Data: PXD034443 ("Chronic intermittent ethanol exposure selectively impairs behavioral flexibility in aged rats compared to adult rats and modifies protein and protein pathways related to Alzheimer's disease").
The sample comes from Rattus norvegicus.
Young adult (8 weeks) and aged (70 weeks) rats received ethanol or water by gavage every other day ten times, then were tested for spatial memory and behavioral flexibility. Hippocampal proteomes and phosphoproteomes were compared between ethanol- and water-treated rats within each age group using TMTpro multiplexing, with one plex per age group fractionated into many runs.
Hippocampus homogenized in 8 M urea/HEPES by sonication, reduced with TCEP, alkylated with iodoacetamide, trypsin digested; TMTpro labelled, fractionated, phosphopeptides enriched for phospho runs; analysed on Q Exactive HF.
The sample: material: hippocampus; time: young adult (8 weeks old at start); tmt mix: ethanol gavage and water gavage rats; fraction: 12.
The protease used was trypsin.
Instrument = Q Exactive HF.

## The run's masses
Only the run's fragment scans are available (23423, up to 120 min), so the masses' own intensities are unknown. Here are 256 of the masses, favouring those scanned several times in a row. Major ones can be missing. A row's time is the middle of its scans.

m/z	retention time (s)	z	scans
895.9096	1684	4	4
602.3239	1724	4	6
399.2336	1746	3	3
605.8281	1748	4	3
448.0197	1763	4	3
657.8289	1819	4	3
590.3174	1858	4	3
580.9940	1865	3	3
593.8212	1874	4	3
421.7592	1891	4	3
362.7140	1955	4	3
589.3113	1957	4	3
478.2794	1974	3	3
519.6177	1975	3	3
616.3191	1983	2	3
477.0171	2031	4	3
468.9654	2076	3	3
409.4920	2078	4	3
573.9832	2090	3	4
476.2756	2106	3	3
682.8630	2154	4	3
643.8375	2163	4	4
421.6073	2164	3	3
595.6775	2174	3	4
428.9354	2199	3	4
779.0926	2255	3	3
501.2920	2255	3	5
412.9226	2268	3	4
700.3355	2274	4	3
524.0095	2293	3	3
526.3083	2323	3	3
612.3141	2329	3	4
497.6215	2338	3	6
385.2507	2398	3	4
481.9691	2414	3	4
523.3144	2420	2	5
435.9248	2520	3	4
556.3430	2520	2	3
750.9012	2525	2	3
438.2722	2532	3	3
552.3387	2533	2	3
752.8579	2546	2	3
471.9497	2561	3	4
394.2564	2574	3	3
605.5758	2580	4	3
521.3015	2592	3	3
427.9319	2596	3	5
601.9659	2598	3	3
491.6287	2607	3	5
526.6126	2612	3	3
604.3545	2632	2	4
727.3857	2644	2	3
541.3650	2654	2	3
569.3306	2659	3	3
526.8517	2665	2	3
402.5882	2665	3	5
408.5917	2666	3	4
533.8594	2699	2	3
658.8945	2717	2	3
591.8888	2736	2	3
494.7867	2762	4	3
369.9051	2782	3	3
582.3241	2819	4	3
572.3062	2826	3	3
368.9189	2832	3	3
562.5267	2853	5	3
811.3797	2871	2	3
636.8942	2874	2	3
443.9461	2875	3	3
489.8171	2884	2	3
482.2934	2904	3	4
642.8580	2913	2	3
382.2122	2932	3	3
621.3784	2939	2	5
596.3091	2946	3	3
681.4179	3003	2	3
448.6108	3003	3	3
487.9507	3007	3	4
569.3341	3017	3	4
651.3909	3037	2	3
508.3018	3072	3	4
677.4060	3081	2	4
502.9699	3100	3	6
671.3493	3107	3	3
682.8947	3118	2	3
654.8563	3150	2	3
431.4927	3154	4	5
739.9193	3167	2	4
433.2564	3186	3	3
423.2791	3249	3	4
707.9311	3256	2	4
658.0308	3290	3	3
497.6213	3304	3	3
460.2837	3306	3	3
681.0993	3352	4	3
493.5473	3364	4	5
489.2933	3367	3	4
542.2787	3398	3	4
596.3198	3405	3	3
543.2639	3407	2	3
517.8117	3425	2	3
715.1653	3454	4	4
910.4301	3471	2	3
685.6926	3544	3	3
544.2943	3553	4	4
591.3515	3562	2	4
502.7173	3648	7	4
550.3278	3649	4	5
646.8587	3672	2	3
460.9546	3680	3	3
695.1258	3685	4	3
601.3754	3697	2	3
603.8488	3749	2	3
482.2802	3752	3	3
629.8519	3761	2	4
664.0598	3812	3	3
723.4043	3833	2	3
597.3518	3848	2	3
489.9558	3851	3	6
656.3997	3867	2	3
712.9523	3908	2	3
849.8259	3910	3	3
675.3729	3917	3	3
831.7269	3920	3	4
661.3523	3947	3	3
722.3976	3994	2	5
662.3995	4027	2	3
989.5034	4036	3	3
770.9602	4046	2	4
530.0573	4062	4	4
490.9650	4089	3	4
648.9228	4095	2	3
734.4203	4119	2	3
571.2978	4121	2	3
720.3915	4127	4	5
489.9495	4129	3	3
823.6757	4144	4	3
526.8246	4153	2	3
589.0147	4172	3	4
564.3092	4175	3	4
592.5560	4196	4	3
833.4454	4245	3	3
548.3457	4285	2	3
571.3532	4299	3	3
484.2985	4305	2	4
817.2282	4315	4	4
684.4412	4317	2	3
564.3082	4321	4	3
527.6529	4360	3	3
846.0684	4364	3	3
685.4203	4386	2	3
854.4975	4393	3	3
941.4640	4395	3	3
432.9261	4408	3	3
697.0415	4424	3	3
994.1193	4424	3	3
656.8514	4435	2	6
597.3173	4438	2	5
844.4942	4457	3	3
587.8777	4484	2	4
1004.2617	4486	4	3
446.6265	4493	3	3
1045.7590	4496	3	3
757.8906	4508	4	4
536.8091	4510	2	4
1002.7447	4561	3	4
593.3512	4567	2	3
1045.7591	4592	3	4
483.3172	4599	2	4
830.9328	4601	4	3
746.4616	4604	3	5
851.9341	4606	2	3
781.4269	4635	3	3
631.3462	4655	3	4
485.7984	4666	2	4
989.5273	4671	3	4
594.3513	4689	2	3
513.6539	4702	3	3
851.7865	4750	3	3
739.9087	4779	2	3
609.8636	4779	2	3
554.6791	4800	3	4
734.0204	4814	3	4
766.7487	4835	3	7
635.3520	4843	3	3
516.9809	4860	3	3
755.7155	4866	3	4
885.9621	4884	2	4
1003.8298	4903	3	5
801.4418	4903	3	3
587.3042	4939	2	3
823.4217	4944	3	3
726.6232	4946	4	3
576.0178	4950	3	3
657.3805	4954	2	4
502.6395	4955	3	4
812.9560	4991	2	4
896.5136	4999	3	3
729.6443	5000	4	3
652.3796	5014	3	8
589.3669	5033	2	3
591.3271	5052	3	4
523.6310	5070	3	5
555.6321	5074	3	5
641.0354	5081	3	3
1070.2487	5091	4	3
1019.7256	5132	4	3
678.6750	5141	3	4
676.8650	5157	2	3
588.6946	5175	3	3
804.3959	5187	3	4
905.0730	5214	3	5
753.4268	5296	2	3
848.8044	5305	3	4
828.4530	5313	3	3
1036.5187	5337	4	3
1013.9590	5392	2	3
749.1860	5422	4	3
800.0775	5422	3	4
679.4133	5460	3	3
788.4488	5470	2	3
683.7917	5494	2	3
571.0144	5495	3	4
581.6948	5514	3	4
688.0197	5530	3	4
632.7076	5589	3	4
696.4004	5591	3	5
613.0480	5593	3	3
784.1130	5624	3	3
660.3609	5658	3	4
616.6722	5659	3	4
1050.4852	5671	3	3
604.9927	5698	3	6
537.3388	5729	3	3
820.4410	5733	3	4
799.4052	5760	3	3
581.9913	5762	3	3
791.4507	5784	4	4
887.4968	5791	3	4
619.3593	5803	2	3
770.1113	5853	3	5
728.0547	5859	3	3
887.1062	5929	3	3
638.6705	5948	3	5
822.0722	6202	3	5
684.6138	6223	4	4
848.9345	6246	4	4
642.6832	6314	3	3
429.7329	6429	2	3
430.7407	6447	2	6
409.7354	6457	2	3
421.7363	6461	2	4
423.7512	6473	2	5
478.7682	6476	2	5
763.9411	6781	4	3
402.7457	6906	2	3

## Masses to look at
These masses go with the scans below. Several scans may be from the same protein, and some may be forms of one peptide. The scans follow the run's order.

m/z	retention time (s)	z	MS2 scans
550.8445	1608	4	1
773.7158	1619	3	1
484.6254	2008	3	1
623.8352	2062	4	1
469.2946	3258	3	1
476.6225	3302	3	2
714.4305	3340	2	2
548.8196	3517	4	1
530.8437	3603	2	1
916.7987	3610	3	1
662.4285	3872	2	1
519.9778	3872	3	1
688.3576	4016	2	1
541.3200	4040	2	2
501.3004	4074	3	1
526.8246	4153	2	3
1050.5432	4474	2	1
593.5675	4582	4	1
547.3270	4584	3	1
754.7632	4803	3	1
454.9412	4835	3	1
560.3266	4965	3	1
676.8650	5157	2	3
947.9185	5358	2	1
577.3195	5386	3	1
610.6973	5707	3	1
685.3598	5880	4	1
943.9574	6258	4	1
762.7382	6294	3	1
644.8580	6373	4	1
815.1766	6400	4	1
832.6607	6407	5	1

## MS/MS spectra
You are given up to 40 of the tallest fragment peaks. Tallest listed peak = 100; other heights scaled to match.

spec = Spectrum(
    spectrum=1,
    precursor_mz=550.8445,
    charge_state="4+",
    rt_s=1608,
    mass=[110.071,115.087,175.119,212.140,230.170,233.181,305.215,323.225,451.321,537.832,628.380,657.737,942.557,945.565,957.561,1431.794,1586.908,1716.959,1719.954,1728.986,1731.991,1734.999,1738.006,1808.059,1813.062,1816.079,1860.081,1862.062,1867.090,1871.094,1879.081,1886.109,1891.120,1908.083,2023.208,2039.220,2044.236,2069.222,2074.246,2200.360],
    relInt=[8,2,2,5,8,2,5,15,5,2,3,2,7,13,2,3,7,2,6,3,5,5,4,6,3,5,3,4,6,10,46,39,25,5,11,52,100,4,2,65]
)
Peak assignments: 451.32 y1, 628.38 y5++, 537.83 b4++, 2200.36 precursor, 110.07 Imm-H, 305.22 tag ion
Peptide: [TMTpro]-K[TMTpro]AHEENK[TMTpro]K[TMTpro]
Confidence: 90%
Source protein: tRNA-t(6)A37 methylthiotransferase (Cdkal1, A6J7N5)

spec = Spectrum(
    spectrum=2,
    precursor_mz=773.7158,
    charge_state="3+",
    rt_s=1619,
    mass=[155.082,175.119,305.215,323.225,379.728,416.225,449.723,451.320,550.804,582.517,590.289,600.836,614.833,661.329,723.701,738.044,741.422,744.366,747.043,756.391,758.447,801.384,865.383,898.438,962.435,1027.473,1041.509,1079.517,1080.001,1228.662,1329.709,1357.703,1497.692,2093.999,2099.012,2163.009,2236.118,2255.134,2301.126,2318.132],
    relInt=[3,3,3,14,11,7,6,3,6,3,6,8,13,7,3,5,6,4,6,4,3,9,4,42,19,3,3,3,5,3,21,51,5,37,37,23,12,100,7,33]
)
Peak assignments: 175.12 y1, 416.23 y4, 590.29 y6, 661.33 y7, 865.38 y9, 962.44 y10, 758.45 b4, 379.73 b4++, 550.80 b8++, 1228.66 b9, 614.83 b9++, 1357.70 b10, 756.39 b12++, 744.37 y8-CH4SO, 801.38 y9-CH4SO, 898.44 y10-CH4SO, 1027.47 y11-CH4SO, 1497.69 y16-CH4SO, 741.42 b4-NH3, 1329.71 a10, 305.22 tag ion
Peptide: [TMTpro]-RPAEPGTSQEPGM[Oxidation]ASSPSGR
Confidence: 98%
Source protein: ATP-binding cassette sub-family A member 2 (Abca2, Q9ESR9)

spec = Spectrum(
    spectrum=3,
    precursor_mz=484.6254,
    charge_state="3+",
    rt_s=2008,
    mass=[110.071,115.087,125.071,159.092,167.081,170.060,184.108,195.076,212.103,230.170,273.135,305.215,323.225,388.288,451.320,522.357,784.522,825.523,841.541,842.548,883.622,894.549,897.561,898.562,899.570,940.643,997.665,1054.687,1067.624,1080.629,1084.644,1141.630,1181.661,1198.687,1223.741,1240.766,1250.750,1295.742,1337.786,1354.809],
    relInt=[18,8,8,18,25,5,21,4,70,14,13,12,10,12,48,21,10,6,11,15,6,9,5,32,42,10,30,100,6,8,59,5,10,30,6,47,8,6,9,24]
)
Peak assignments: 451.32 y1, 883.62 y2, 940.64 y3, 997.67 y4, 1054.69 y5, 1240.77 y6, 1354.81 y7, 212.10 b2, 1223.74 y6-NH3, 1337.79 y7-NH3, 195.08 b2-NH3, 184.11 a2, 159.09 Imm-W, 305.22 tag ion
Peptide: PNWGGGK[TMTpro]K[TMTpro]
Confidence: 99%
Source protein: Cysteine and glycine-rich protein 1 (Csrp1, P47875)

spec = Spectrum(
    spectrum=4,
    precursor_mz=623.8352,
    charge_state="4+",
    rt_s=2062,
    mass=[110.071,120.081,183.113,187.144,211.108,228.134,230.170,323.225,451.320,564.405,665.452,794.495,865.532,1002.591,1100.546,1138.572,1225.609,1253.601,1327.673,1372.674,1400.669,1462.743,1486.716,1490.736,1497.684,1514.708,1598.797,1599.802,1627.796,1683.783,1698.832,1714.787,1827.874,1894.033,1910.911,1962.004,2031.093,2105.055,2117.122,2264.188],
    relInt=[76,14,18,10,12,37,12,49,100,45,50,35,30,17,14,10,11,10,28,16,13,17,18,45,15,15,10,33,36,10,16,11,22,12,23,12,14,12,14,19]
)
Peak assignments: 451.32 y1, 564.41 y2, 665.45 y3, 794.50 y4, 865.53 y5, 1002.59 y6, 1327.67 b9, 1490.74 b10, 1627.80 b11, 1698.83 b12, 1827.87 b13, 1910.91 b14-H2O, 1462.74 a10, 1599.80 a11, 110.07 Imm-H, 120.08 Imm-F
Peptide: [TMTpro]-LNFSHGTHEYHAETIK[TMTpro]
Confidence: 90%
Source protein: Pyruvate kinase PKM (Pkm, P11980)

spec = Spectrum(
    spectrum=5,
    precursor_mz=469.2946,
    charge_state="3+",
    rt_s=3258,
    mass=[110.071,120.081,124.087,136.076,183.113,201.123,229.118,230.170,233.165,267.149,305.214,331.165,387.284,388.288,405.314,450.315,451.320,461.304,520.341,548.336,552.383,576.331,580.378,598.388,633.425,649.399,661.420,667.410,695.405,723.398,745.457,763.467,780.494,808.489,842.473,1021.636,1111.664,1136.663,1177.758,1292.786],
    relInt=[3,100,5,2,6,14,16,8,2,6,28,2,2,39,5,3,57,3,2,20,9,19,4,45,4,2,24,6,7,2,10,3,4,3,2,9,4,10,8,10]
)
Peak assignments: 451.32 y1, 598.39 y2, 745.46 y3, 661.42 b4, 808.49 b5, 580.38 y2-H2O, 633.43 a4, 780.49 a5, 120.08 Imm-F, 305.21 tag ion
Peptide: [TMTpro]-AVSVFFK[TMTpro]
Confidence: 40%
Other contenders: something else 60%
Source protein: Monocarboxylate transporter 4 (Slc16a3, O35910), if the peptide is right

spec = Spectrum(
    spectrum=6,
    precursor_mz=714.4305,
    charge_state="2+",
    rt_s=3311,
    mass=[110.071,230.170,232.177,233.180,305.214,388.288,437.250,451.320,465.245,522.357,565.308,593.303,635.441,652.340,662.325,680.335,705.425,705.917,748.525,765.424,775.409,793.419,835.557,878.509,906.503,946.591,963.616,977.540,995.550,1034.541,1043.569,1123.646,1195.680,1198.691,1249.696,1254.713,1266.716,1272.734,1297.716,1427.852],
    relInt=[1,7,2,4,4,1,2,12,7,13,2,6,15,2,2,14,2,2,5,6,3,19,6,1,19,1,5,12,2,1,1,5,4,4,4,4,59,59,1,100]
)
Peak assignments: 451.32 y1, 522.36 y2, 635.44 y3, 748.53 y4, 835.56 y5, 963.62 y6, 465.25 b1, 593.30 b2, 680.34 b3, 793.42 b4, 906.50 b5, 977.54 b6, 946.59 y6-NH3, 662.33 b3-H2O, 775.41 b4-H2O, 437.25 a1, 565.31 a2, 652.34 a3, 765.42 a4, 878.51 a5, 705.43 precursor-H2O++, 705.92 precursor-NH3++, 1427.85 precursor, 305.21 tag ion
Peptide: [TMTpro]-C[Carbamidomethyl]QSILAK[TMTpro]
Confidence: 99%
Source protein: G-protein coupled receptor 37-like 1 (Gpr37l1, Q9QYC5)

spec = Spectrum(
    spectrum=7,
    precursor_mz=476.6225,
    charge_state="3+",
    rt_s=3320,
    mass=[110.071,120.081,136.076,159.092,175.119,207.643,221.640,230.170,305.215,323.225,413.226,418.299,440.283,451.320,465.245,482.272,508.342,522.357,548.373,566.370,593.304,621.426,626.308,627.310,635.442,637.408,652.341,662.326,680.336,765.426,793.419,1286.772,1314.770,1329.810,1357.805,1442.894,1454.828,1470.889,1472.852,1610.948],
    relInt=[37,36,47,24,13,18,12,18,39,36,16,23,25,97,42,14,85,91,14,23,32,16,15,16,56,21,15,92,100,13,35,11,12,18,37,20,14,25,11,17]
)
The same neutral mass as scan 6, at another charge and at about the same time. The peaks in common include scan 6's b1, b2, b3, b4, y1, y2 and y3.
Peak assignments: 451.32 y1, 522.36 y2, 635.44 y3, 465.25 b1, 593.30 b2, 680.34 b3, 793.42 b4, 662.33 b3-H2O, 652.34 a3, 765.43 a4, 305.22 tag ion
Peptide: [TMTpro]-C[Carbamidomethyl]QSILAK[TMTpro]
Confidence: 95%
Source protein: G-protein coupled receptor 37-like 1 (Gpr37l1, Q9QYC5)

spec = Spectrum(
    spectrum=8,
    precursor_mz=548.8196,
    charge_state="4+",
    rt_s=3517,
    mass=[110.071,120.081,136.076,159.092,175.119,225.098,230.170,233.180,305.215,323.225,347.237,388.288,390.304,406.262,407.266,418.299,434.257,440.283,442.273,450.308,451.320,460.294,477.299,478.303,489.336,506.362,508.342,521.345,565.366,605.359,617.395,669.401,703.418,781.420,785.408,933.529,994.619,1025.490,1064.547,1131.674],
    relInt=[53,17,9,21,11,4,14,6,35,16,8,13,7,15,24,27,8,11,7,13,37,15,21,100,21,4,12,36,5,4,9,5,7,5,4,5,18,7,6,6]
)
Peak assignments: no assignments
Peptide: unidentified

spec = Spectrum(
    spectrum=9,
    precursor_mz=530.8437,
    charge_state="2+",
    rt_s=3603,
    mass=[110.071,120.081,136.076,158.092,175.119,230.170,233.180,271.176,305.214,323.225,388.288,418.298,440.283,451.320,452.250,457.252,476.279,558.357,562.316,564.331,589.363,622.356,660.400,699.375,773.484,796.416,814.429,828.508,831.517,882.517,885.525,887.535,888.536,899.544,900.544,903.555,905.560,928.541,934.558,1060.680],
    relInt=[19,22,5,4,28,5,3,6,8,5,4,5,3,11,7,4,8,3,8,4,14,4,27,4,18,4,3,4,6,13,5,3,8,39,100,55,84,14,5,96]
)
Peak assignments: 175.12 y1, 476.28 b2, 589.36 b3, 660.40 b4, 773.48 b5, 158.09 y1-NH3, 271.18 y2-NH3, 1060.68 precursor, 305.21 tag ion
Peptide: [TMTpro]-GNLALLR
Confidence: 50%
Other contenders: [TMTpro]-GNLAIIR 50%
Source protein: Glutamate-rich protein 6 (Erich6, Q5XI56)

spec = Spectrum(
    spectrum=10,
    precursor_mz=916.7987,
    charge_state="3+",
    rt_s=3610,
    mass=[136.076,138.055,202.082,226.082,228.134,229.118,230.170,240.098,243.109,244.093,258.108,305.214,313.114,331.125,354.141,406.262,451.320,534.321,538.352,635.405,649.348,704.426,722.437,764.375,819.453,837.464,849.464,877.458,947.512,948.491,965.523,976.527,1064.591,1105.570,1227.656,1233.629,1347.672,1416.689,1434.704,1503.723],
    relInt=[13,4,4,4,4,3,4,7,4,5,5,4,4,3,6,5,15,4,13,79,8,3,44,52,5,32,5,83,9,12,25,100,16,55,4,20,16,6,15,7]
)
Peak assignments: 451.32 y1, 538.35 y2, 635.41 y3, 722.44 y4, 837.46 y5, 965.52 y6, 1064.59 y7, 1227.66 y8, 406.26 b1, 534.32 b2, 649.35 b3, 764.38 b4, 877.46 b5, 976.53 b6, 1105.57 b7, 1233.63 b8, 1347.67 b9, 1434.70 b10, 704.43 y4-H2O, 819.45 y5-H2O, 947.51 y6-H2O, 948.49 y6-NH3, 1416.69 b10-H2O, 1503.72 b11-H2O, 849.46 a5, 202.08 internal NS, 228.13 internal VQ, 229.12 internal DL, 240.10 internal EQ-H2O, 243.11 internal QN, 244.09 internal QD, 258.11 internal EQ, 313.11 internal QDS-H2O, 331.13 internal QDS, 136.08 Imm-Y, 305.21 tag ion
Peptide: [TMTpro]-TQDDLVEQNSSYVQDSPSK[TMTpro]
Confidence: 99%
Source protein: mRNA cap guanine-N(7) methyltransferase (Rnmt, Q5U2U7)

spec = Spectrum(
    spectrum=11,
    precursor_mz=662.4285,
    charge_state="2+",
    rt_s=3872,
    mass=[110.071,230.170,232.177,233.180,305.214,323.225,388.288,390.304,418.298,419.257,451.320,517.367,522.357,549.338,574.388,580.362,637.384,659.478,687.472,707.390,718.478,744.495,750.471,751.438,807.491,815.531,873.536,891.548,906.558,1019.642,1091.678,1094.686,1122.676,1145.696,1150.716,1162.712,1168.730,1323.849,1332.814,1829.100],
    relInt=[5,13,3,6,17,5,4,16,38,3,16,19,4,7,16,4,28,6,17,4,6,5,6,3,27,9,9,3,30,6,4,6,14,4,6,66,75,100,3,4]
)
Peak assignments: 451.32 y1, 580.36 y2, 637.38 y3, 750.47 y4, 807.49 y5, 906.56 y6, 418.30 b1, 517.37 b2, 574.39 b3, 687.47 b4, 744.50 b5, 873.54 b6, 390.30 a1, 659.48 a4, 1323.85 precursor, 305.21 tag ion
Peptide: [TMTpro]-IVGIGEK[TMTpro]
Confidence: 99%
Source protein: ATP synthase F(1) complex subunit gamma, mitochondrial (Atp5f1c, P35435)

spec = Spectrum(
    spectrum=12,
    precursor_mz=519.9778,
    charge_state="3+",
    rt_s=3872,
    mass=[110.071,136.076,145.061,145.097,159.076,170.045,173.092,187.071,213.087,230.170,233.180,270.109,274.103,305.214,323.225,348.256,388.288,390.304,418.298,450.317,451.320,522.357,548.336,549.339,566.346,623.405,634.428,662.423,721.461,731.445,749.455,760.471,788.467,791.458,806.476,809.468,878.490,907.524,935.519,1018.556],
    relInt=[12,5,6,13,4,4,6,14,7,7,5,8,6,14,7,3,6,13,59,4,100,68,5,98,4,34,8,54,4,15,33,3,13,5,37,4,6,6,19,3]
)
Peak assignments: 451.32 y1, 522.36 y2, 623.41 y3, 809.47 y5, 418.30 b1, 549.34 b2, 662.42 b3, 749.46 b4, 806.48 b5, 935.52 b6, 791.46 y5-H2O, 878.49 y6-H2O, 731.45 b4-H2O, 788.47 b5-H2O, 1018.56 b7-H2O, 390.30 a1, 634.43 a3, 721.46 a4, 907.52 a6, 145.06 internal SG, 145.10 internal TA-CO, 159.08 internal GE-CO, 173.09 internal TA, 187.07 internal GE, 274.10 internal SGE, 305.21 tag ion
Peptide: [TMTpro]-IMLSGETAK[TMTpro]
Confidence: 99%
Source protein: Pyruvate kinase PKM (Pkm, P11980) (or a close relative)

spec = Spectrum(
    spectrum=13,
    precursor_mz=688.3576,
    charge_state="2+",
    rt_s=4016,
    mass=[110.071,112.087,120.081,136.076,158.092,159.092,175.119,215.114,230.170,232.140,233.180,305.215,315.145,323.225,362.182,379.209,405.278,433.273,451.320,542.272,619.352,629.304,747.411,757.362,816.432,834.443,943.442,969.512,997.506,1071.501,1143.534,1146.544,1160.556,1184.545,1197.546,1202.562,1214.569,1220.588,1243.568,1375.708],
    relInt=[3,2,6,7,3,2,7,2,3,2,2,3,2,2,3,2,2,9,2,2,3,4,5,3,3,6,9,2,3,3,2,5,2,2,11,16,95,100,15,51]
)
Peak assignments: 175.12 y1, 232.14 y2, 379.21 y3, 542.27 y4, 629.30 y5, 757.36 y6, 943.44 y7, 433.27 b1, 619.35 b2, 747.41 b3, 834.44 b4, 997.51 b5, 158.09 y1-NH3, 215.11 y2-NH3, 362.18 y3-NH3, 816.43 b4-H2O, 405.28 a1, 969.51 a5, 1375.71 precursor, 112.09 Imm-R-NH3, 120.08 Imm-F, 136.08 Imm-Y, 159.09 Imm-W, 305.22 tag ion
Peptide: [TMTpro]-QWQSYFGR
Confidence: 99%
Source protein: Protein SCAI (Scai, A0A8I6GB80)

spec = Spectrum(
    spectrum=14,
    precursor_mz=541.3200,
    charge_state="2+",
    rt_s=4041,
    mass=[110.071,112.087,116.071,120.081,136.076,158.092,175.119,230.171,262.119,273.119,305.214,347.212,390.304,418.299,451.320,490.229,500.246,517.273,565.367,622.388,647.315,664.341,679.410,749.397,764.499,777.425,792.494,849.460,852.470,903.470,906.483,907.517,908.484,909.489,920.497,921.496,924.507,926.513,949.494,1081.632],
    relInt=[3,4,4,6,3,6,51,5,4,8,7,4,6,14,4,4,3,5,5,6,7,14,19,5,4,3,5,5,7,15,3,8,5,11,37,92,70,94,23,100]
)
Peak assignments: 175.12 y1, 517.27 y5, 664.34 y6, 418.30 b1, 565.37 b2, 622.39 b3, 679.41 b4, 792.49 b5, 907.52 b6, 158.09 y1-NH3, 273.12 y2-NH3, 500.25 y5-NH3, 647.32 y6-NH3, 390.30 a1, 764.50 a5, 1081.63 precursor, 262.12 internal FGG, 112.09 Imm-R-NH3, 120.08 Imm-F, 305.21 tag ion
Peptide: [TMTpro]-IFGGLDR
Confidence: 99%
Source protein: Acidic leucine-rich nuclear phosphoprotein 32 family member B (Anp32b, Q9EST6)

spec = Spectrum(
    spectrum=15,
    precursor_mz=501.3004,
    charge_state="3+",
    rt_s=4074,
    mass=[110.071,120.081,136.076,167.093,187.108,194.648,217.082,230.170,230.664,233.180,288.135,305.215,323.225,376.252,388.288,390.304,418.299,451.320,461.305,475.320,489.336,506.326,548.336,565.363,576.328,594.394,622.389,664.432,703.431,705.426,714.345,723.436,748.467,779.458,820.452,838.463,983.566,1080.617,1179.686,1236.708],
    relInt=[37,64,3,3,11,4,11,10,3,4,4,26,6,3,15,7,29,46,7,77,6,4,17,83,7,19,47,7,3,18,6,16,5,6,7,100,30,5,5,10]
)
Peak assignments: 451.32 y1, 565.36 y2, 664.43 y3, 779.46 y4, 418.30 b1, 475.32 b2, 622.39 b3, 723.44 b4, 838.46 b5, 548.34 y2-NH3, 705.43 b4-H2O, 820.45 b5-H2O, 390.30 a1, 594.39 a3, 217.08 internal TD, 120.08 Imm-F, 305.22 tag ion
Peptide: [TMTpro]-LGFTDVNK[TMTpro]
Confidence: 99%
Source protein: Transmembrane 9 superfamily member 4 (Tm9sf4, Q4KLL4)

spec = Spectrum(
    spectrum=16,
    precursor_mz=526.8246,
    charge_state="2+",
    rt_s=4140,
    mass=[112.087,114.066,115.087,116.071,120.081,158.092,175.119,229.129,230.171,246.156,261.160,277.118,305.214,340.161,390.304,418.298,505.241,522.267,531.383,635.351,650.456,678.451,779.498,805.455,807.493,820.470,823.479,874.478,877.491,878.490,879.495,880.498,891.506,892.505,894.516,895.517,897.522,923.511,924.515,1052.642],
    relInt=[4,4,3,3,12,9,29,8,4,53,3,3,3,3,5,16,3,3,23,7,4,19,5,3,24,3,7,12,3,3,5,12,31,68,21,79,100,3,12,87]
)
Peak assignments: no assignments
Peptide: unassigned

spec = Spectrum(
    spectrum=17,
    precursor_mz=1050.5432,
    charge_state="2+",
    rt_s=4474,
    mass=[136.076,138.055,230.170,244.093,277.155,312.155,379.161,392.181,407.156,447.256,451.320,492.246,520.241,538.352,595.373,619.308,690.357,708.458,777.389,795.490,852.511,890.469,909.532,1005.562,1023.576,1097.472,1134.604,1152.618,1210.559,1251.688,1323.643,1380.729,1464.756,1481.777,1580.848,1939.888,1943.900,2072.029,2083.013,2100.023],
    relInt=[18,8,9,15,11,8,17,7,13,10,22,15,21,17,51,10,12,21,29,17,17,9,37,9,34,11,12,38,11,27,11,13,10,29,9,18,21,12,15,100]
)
Peak assignments: 451.32 y1, 538.35 y2, 595.37 y3, 708.46 y4, 795.49 y5, 852.51 y6, 909.53 y7, 1023.58 y8, 1152.62 y9, 1251.69 y10, 1380.73 y11, 1481.78 y12, 1580.85 y13, 244.09 b3, 407.16 b4, 520.24 b5, 619.31 b6, 1005.56 y8-H2O, 1134.60 y9-H2O, 1464.76 y12-NH3, 379.16 a4, 492.25 a5, 277.16 internal YL, 392.18 internal DYL, 136.08 Imm-Y
Peptide: GADYLVTEVENGGSLGSK[TMTpro]
Confidence: 99%
Source protein: Pyruvate kinase PKM (Pkm, P11980)

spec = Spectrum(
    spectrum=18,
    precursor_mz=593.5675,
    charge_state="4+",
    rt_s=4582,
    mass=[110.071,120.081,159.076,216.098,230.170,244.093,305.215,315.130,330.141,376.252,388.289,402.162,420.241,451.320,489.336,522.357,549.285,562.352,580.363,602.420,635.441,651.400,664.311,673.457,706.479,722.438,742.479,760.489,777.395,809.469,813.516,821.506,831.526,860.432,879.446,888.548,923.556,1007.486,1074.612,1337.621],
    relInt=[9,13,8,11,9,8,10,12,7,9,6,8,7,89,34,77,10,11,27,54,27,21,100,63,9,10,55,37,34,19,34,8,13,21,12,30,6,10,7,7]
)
Peak assignments: 451.32 y1, 580.36 y2, 651.40 y3, 722.44 y4, 809.47 y5, 420.24 b1, 549.29 b2, 664.31 b3, 777.40 b4, 1007.49 b6, 562.35 y2-H2O, 860.43 b5-H2O, 330.14 internal SQN, 305.22 tag ion
Peptide: [TMTpro]-DEDITESQNILSAAEK[TMTpro]
Confidence: 99%
Source protein: Glutathione S-transferase kappa 1 (Gstk1, P24473)
Likely interfering peptide: [TMTpro]-ALIASAGADALAK[TMTpro] (3+, m/z 594.03): 489.34 b2, 522.36 y2, 602.42 b3, 635.44 y3, 673.46 b4, 706.48 y4, 760.49 b5, 821.51 y5, 831.53 b6, 888.55 b7, 1074.61 b9

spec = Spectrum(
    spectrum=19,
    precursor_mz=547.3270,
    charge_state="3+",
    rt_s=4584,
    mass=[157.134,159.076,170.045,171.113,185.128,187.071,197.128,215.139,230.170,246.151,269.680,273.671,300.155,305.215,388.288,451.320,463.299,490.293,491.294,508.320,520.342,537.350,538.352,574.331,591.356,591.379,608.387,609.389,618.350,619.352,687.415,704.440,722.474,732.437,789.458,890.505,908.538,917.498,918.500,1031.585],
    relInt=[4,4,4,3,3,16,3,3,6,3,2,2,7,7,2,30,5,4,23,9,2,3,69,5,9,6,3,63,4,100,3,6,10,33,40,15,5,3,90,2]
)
Peak assignments: 451.32 y1, 538.35 y2, 269.68 y2++, 609.39 y3, 722.47 y4, 908.54 y6, 491.29 b1, 619.35 b2, 732.44 b3, 789.46 b4, 918.50 b5, 1031.59 b6, 520.34 y2-H2O, 591.38 y3-H2O, 463.30 a1, 591.36 a2, 704.44 a3, 890.51 a5, 157.13 internal IA-CO, 159.08 internal AS, 171.11 internal IG, 185.13 internal IA, 187.07 internal GE, 300.16 internal IGE, 305.22 tag ion
Peptide: [TMTpro]-WQIGEIASK[TMTpro]
Confidence: 99%
Source protein: Protein SCAI (Scai, A0A8I6GB80)

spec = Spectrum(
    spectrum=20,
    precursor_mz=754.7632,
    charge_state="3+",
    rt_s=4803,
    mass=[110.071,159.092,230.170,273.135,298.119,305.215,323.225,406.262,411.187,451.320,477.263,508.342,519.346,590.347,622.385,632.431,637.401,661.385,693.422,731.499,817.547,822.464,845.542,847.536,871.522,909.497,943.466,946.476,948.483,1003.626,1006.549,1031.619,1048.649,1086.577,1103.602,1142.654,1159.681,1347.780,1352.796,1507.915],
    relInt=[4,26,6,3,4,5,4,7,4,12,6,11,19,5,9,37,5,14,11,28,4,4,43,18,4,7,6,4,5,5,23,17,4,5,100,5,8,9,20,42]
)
Peak assignments: 451.32 y1, 508.34 y2, 622.39 y3, 693.42 y4, 822.46 y5, 909.50 y6, 1006.55 y7, 1103.60 y8, 406.26 b1, 519.35 b2, 632.43 b3, 731.50 b4, 845.54 b5, 1031.62 b6, 1159.68 b7, 1086.58 y8-NH3, 1142.65 b7-NH3, 817.55 a5, 1003.63 a6, 411.19 internal PPSE, 159.09 Imm-W, 305.22 tag ion
Peptide: [TMTpro]-TIIVNWQPPSEANGK[TMTpro]
Confidence: 99%
Source protein: Neogenin (Neo1, P97603)
Likely interfering peptide: [TMTpro]-GDLAPLWK[TMTpro] (2+, m/z 754.46): 477.26 b2, 590.35 b3, 637.40 y2, 661.39 b4, 847.54 y4, 871.52 b6

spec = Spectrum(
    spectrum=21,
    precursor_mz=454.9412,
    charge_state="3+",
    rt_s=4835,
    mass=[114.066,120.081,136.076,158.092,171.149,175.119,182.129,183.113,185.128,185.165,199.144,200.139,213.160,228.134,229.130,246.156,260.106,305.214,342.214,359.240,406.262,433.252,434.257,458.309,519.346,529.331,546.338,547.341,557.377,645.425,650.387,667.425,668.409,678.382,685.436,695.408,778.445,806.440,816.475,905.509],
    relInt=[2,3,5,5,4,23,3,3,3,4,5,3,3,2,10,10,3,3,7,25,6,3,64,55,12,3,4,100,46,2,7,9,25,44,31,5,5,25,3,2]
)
Peak assignments: 175.12 y1, 246.16 y2, 359.24 y3, 458.31 y4, 557.38 y5, 685.44 y6, 816.48 y7, 434.26 b1, 547.34 b2, 678.38 b3, 806.44 b4, 905.51 b5, 158.09 y1-NH3, 229.13 y2-NH3, 342.21 y3-NH3, 668.41 y6-NH3, 529.33 b2-H2O, 406.26 a1, 519.35 a2, 650.39 a3, 778.45 a4, 171.15 internal VV-CO, 185.13 internal LA, 185.17 internal VL-CO, 199.14 internal VV, 200.14 internal QV-CO, 213.16 internal VL, 228.13 internal QV, 260.11 internal MQ, 305.21 tag ion
Peptide: [TMTpro]-ELMQVVLAR
Confidence: 99%
Source protein: Adaptor related protein complex 1 subunit sigma 1 (Ap1s1, A0ABK0LEE5)

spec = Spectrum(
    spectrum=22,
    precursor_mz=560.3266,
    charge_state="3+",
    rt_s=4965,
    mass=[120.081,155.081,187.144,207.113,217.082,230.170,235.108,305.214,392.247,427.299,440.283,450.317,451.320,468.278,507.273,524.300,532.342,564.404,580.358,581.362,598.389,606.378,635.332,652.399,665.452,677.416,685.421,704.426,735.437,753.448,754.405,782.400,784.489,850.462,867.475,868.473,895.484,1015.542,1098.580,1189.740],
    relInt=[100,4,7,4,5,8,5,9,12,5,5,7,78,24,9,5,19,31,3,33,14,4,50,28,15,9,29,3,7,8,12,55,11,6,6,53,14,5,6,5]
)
Peak assignments: 451.32 y1, 598.39 y2, 685.42 y3, 784.49 y4, 392.25 b1, 507.27 b2, 635.33 b3, 782.40 b4, 895.48 b5, 581.36 y2-NH3, 440.28 y5-H2O++, 754.41 a4, 207.11 internal SF-CO, 235.11 internal SF, 120.08 Imm-F, 305.21 tag ion
Peptide: [TMTpro]-SDQFLVSFK[TMTpro]
Confidence: 99%
Source protein: ATP synthase F(1) complex subunit gamma, mitochondrial (Atp5f1c, P35435)

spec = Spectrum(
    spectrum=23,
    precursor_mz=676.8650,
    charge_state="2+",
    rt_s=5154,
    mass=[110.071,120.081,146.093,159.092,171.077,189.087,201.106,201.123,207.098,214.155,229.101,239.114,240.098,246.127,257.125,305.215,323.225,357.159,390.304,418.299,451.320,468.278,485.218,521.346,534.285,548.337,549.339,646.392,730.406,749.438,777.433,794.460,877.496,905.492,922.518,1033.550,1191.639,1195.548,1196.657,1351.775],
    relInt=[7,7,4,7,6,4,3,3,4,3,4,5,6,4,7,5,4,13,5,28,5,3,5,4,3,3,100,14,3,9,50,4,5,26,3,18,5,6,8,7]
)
Peak assignments: no assignments
Peptide: unknown

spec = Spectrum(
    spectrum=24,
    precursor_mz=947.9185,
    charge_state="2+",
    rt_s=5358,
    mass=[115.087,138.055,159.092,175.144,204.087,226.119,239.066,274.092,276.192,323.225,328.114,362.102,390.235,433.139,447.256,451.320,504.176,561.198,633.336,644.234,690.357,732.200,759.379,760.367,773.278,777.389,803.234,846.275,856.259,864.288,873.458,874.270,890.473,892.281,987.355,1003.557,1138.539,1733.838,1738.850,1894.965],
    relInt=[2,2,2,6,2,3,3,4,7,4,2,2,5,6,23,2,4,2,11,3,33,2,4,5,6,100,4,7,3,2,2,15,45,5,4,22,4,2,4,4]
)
Peak assignments: no assignments
Peptide: no peptide assigned

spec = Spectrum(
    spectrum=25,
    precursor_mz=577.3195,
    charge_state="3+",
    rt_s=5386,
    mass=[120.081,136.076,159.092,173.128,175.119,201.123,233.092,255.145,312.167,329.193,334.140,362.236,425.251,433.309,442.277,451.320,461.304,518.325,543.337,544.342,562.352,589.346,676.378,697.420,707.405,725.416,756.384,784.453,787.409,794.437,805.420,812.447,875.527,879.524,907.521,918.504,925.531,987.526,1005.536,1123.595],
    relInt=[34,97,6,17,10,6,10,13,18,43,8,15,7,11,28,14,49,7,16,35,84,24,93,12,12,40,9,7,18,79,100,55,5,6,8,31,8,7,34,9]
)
Peak assignments: 175.12 y1, 329.19 y3, 442.28 y4, 589.35 y5, 676.38 y6, 805.42 y7, 918.50 y8, 1005.54 y9, 362.24 b1, 461.30 b2, 562.35 b3, 725.42 b4, 812.45 b5, 925.53 b6, 255.15 y2-NH3, 312.17 y3-NH3, 425.25 y4-NH3, 787.41 y7-H2O, 987.53 y9-H2O, 544.34 b3-H2O, 707.41 b4-H2O, 794.44 b5-H2O, 907.52 b6-H2O, 1123.60 b8-H2O, 433.31 a2, 697.42 a4, 784.45 a5, 173.13 internal VT-CO, 201.12 internal VT, 120.08 Imm-F, 136.08 Imm-Y
Peptide: [TMTpro]-GVTYSLESFLGPR
Confidence: 99%
Source protein: Phosphatidylserine decarboxylase proenzyme, mitochondrial (Pisd, D3ZAW2)

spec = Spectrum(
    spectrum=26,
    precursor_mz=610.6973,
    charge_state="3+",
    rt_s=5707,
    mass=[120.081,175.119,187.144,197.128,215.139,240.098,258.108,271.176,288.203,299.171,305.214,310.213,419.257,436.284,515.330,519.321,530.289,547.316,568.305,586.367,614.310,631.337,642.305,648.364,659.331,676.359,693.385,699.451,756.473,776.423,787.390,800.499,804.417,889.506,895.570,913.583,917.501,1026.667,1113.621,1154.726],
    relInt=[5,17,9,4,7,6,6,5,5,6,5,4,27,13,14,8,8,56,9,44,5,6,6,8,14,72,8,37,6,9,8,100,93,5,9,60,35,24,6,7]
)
Peak assignments: 175.12 y1, 288.20 y2, 515.33 y4, 586.37 y5, 699.45 y6, 800.50 y7, 913.58 y8, 1026.67 y9, 1154.73 y10, 419.26 b1, 547.32 b2, 676.36 b3, 804.42 b4, 917.50 b5, 271.18 y2-NH3, 895.57 y8-H2O, 530.29 b2-NH3, 659.33 b3-NH3, 787.39 b4-NH3, 1113.62 b7-H2O, 519.32 a2, 648.36 a3, 776.42 a4, 889.51 a5, 187.14 internal LT-CO, 197.13 internal LT-H2O, 215.14 internal LT, 240.10 internal QE-H2O, 258.11 internal QE, 299.17 internal LAN, 305.21 tag ion
Peptide: [TMTpro]-NQEQLLTLANILR
Confidence: 99%
Source protein: Heme-binding protein 2 (Hebp2, A6JPA3)

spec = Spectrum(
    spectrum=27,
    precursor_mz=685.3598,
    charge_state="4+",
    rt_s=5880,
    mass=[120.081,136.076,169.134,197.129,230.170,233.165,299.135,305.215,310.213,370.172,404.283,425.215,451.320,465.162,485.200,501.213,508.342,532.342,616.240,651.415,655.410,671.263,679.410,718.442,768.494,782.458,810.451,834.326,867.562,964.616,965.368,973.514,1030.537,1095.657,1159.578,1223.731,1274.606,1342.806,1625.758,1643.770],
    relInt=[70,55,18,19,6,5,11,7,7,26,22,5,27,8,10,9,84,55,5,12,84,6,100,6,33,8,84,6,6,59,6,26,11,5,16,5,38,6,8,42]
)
Peak assignments: 451.32 y1, 508.34 y2, 655.41 y3, 768.49 y4, 867.56 y5, 964.62 y6, 1095.66 y7, 404.28 b1, 532.34 b2, 679.41 b3, 810.45 b4, 973.51 b5, 1030.54 b6, 1159.58 b7, 1274.61 b8, 1643.77 b12, 1625.76 b12-H2O, 651.42 a3, 782.46 a4, 169.13 internal PV-CO, 197.13 internal PV, 299.14 internal PSN, 310.21 internal PVI, 370.17 internal PSNA, 465.16 internal YGED, 501.21 internal PSNAM, 120.08 Imm-F, 136.08 Imm-Y, 305.22 tag ion
Peptide: [TMTpro]-VQFMYGEDPSNAMPVIFGK[TMTpro]
Confidence: 99%
Source protein: Dedicator of cytokinesis 7 (Dock7, A0A8I6ACL2)

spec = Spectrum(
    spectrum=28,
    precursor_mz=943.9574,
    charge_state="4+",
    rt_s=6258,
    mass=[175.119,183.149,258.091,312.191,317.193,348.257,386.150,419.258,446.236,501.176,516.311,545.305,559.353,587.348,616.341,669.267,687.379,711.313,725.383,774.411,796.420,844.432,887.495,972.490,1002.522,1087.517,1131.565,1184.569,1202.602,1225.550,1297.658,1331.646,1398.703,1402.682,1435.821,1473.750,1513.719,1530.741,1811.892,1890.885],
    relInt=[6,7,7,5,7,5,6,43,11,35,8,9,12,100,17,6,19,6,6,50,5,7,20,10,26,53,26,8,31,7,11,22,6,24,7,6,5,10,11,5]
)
Peak assignments: 175.12 y1, 317.19 y3, 446.24 y4, 545.31 y5, 616.34 y6, 687.38 y7, 774.41 y8, 887.50 y9, 1002.52 y10, 1131.57 y11, 1202.60 y12, 1331.65 y13, 1402.68 y14, 1530.74 y15, 1890.89 y18, 419.26 b1, 516.31 b2, 587.35 b3, 844.43 b5, 972.49 b6, 1087.52 b7, 1184.57 b8, 1297.66 b9, 1398.70 b10, 1811.89 b14, 1513.72 y15-NH3, 559.35 a3, 258.09 internal PC[Carbamidomethyl], 312.19 internal PIT, 386.15 internal PC[Carbamidomethyl]Q, 501.18 internal PC[Carbamidomethyl]QD, 669.27 internal PAPC[Carbamidomethyl]QD, 711.31 internal PC[Carbamidomethyl]QDPI
Peptide: [TMTpro]-NPAPC[Carbamidomethyl]QDPITGENLASC[Carbamidomethyl]LQAEAEDISAAVEAAR
Confidence: 99%
Source protein: Aldehyde dehydrogenase family 16 member A1 (Aldh16a1, Q3T1L0)

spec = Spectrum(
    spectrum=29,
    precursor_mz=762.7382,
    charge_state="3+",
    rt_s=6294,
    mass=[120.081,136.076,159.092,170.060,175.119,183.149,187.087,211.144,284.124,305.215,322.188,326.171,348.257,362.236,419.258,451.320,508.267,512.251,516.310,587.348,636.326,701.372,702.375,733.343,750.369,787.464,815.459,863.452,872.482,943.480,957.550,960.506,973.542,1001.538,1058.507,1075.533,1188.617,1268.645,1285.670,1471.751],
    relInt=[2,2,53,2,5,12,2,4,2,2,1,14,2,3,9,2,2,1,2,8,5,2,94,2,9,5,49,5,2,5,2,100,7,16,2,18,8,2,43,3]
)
Peak assignments: 175.12 y1, 322.19 y2, 508.27 y3, 636.33 y5, 750.37 y6, 863.45 y7, 960.51 y8, 1075.53 y9, 1188.62 y10, 1285.67 y11, 1471.75 y12, 362.24 b1, 419.26 b2, 516.31 b3, 587.35 b4, 702.38 b5, 815.46 b6, 1001.54 b7, 733.34 y6-NH3, 943.48 y8-NH3, 1058.51 y9-NH3, 1268.65 y11-NH3, 787.46 a6, 973.54 a7, 183.15 internal PL-CO, 211.14 internal PL, 284.12 internal PAD, 326.17 internal PLD, 512.25 internal DIWP, 120.08 Imm-F, 159.09 Imm-W, 305.22 tag ion
Peptide: [TMTpro]-GGPADIWPLDPLNGAWFR
Confidence: 99%
Source protein: N-acylethanolamine-hydrolyzing acid amidase (Naaa, Q5KTC7)

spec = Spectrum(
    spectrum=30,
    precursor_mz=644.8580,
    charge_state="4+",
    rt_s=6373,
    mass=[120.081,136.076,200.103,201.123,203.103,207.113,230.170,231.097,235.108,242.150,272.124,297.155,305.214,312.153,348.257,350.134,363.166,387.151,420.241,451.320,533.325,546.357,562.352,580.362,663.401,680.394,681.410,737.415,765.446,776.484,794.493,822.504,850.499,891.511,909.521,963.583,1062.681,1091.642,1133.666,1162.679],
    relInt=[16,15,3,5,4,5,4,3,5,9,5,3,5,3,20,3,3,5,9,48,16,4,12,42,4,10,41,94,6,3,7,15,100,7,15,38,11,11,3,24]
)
Peak assignments: 451.32 y1, 580.36 y2, 681.41 y3, 794.49 y4, 909.52 y5, 420.24 b1, 533.33 b2, 680.39 b3, 737.42 b4, 850.50 b5, 963.58 b6, 1091.64 b7, 1162.68 b8, 562.35 y2-H2O, 663.40 y3-H2O, 776.48 y4-H2O, 891.51 y5-H2O, 822.50 a5, 200.10 internal QA, 203.10 internal TE-CO, 207.11 internal AY-CO, 231.10 internal TE, 235.11 internal AY, 242.15 internal LQ, 272.12 internal DGV, 350.13 internal YAD, 363.17 internal QAY, 387.15 internal DGVD, 120.08 Imm-F, 136.08 Imm-Y, 305.21 tag ion
Peptide: [TMTpro]-DIFGLLQAYADGVDLTEK[TMTpro]
Confidence: 99%
Source protein: ArfGAP with SH3 domain, ankyrin repeat and PH domain 2 (Asap2, A0A8I6GLF1)

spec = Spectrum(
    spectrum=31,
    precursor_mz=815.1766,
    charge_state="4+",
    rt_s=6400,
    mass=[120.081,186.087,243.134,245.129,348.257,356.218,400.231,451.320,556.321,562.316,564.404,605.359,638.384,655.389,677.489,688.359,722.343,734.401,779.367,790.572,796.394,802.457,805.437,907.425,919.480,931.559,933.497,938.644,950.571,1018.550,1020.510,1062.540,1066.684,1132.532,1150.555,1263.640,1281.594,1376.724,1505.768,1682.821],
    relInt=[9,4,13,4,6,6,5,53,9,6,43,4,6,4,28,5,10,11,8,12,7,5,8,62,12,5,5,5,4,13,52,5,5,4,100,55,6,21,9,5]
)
Peak assignments: 400.23 y4, 556.32 y6, 655.39 y7, 802.46 y8, 933.50 y9, 1062.54 y10, 1682.82 y16, 605.36 b4, 734.40 b5, 805.44 b6, 919.48 b7, 1018.55 b8, 348.26 a1, 120.08 Imm-F
Peptide: [TMTpro]-ATAGEANVPFITVSGSEFLEMFVGVGPAR
Confidence: 90%
Source protein: AFG3 like matrix AAA peptidase subunit 2 (Afg3l2, F1LN92)

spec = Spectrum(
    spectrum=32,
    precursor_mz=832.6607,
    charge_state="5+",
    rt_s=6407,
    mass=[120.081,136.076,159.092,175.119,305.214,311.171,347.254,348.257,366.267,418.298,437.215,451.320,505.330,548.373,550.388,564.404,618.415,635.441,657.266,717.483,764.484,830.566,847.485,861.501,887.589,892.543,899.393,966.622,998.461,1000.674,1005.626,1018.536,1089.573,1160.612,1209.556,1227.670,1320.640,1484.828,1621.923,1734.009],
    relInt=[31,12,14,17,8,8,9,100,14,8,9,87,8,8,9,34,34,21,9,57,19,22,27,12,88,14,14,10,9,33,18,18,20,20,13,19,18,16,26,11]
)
Peak assignments: 451.32 y1, 550.39 y2, 418.30 b1, 847.49 b6, 1484.83 b12, 305.21 tag ion
Peptide: [TMTpro]-LAETGAPLLEQGMIVGQLSLADALIIGNC[Carbamidomethyl]NNQVK[TMTpro]
Confidence: 60%
Other contenders: something else 40%
Source protein: Protein SCAI (Scai, A0A8I6GB80), if the peptide is right

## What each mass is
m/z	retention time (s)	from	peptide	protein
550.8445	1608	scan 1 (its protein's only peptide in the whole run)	[TMTpro]-K[TMTpro]AHEENK[TMTpro]K[TMTpro]	Cdkal1 (rests on one peptide)
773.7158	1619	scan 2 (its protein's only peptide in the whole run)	[TMTpro]-RPAEPGTSQEPGM[Oxidation]ASSPSGR	Abca2 (rests on one peptide)
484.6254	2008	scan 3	PNWGGGK[TMTpro]K[TMTpro]	Csrp1
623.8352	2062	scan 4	[TMTpro]-LNFSHGTHEYHAETIK[TMTpro]	Pkm
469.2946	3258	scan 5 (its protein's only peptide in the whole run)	[TMTpro]-AVSVFFK[TMTpro] (only a guess)	Slc16a3, if the peptide is right (rests on one peptide)
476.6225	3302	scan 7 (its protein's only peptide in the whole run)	[TMTpro]-C[Carbamidomethyl]QSILAK[TMTpro]	Gpr37l1 (rests on one peptide)
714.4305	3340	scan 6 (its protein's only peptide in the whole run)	[TMTpro]-C[Carbamidomethyl]QSILAK[TMTpro]	Gpr37l1 (rests on one peptide)
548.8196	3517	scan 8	no label	-
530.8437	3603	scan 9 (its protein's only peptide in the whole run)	[TMTpro]-GNLALLR (I or L uncertain)	Erich6 (rests on one peptide)
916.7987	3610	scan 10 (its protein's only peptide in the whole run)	[TMTpro]-TQDDLVEQNSSYVQDSPSK[TMTpro]	Rnmt (rests on one peptide)
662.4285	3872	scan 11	[TMTpro]-IVGIGEK[TMTpro]	Atp5f1c
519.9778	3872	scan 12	[TMTpro]-IMLSGETAK[TMTpro]	Pkm (or a close relative)
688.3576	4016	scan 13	[TMTpro]-QWQSYFGR	Scai
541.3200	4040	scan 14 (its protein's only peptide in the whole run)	[TMTpro]-IFGGLDR	Anp32b (rests on one peptide)
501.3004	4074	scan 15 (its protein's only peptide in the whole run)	[TMTpro]-LGFTDVNK[TMTpro]	Tm9sf4 (rests on one peptide)
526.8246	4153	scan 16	no label	-
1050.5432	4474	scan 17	GADYLVTEVENGGSLGSK[TMTpro]	Pkm
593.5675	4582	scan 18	[TMTpro]-DEDITESQNILSAAEK[TMTpro]	Gstk1
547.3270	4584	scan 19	[TMTpro]-WQIGEIASK[TMTpro]	Scai
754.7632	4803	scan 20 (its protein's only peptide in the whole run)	[TMTpro]-TIIVNWQPPSEANGK[TMTpro]	Neo1 (rests on one peptide)
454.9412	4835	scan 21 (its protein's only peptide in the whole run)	[TMTpro]-ELMQVVLAR	Ap1s1 (rests on one peptide)
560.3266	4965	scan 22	[TMTpro]-SDQFLVSFK[TMTpro]	Atp5f1c
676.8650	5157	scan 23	no label	-
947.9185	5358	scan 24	no label	-
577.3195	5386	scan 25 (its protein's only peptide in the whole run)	[TMTpro]-GVTYSLESFLGPR	Pisd (rests on one peptide)
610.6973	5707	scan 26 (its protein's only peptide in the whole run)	[TMTpro]-NQEQLLTLANILR	Hebp2 (rests on one peptide)
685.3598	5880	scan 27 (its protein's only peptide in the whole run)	[TMTpro]-VQFMYGEDPSNAMPVIFGK[TMTpro]	Dock7 (rests on one peptide)
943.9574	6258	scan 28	[TMTpro]-NPAPC[Carbamidomethyl]QDPITGENLASC[Carbamidomethyl]LQAEAEDISAAVEAAR	Aldh16a1
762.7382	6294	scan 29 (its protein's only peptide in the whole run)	[TMTpro]-GGPADIWPLDPLNGAWFR	Naaa (rests on one peptide)
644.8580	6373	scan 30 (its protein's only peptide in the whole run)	[TMTpro]-DIFGLLQAYADGVDLTEK[TMTpro]	Asap2 (rests on one peptide)
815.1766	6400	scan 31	[TMTpro]-ATAGEANVPFITVSGSEFLEMFVGVGPAR	Afg3l2
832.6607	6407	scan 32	[TMTpro]-LAETGAPLLEQGMIVGQLSLADALIIGNC[Carbamidomethyl]NNQVK[TMTpro] (uncertain)	Scai, if the peptide is right

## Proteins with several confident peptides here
- Scans 4, 12 and 17: 3 peptides of Pyruvate kinase PKM (Pkm, P11980). These scans cover residues 74-89, 189-206 and 359-367 of its 531 residues. 1 of the peptides could also come from a close relative.
- Scans 11 and 22: 2 peptides of ATP synthase F(1) complex subunit gamma, mitochondrial (Atp5f1c, P35435). These scans cover residues 105-111 and 121-129 of its 273 residues.
- Scans 13 and 19: 2 peptides of Protein SCAI (Scai, A0A8I6GB80). These scans cover residues 87-94 and 122-130 of its 607 residues. Scan 32 may belong here too.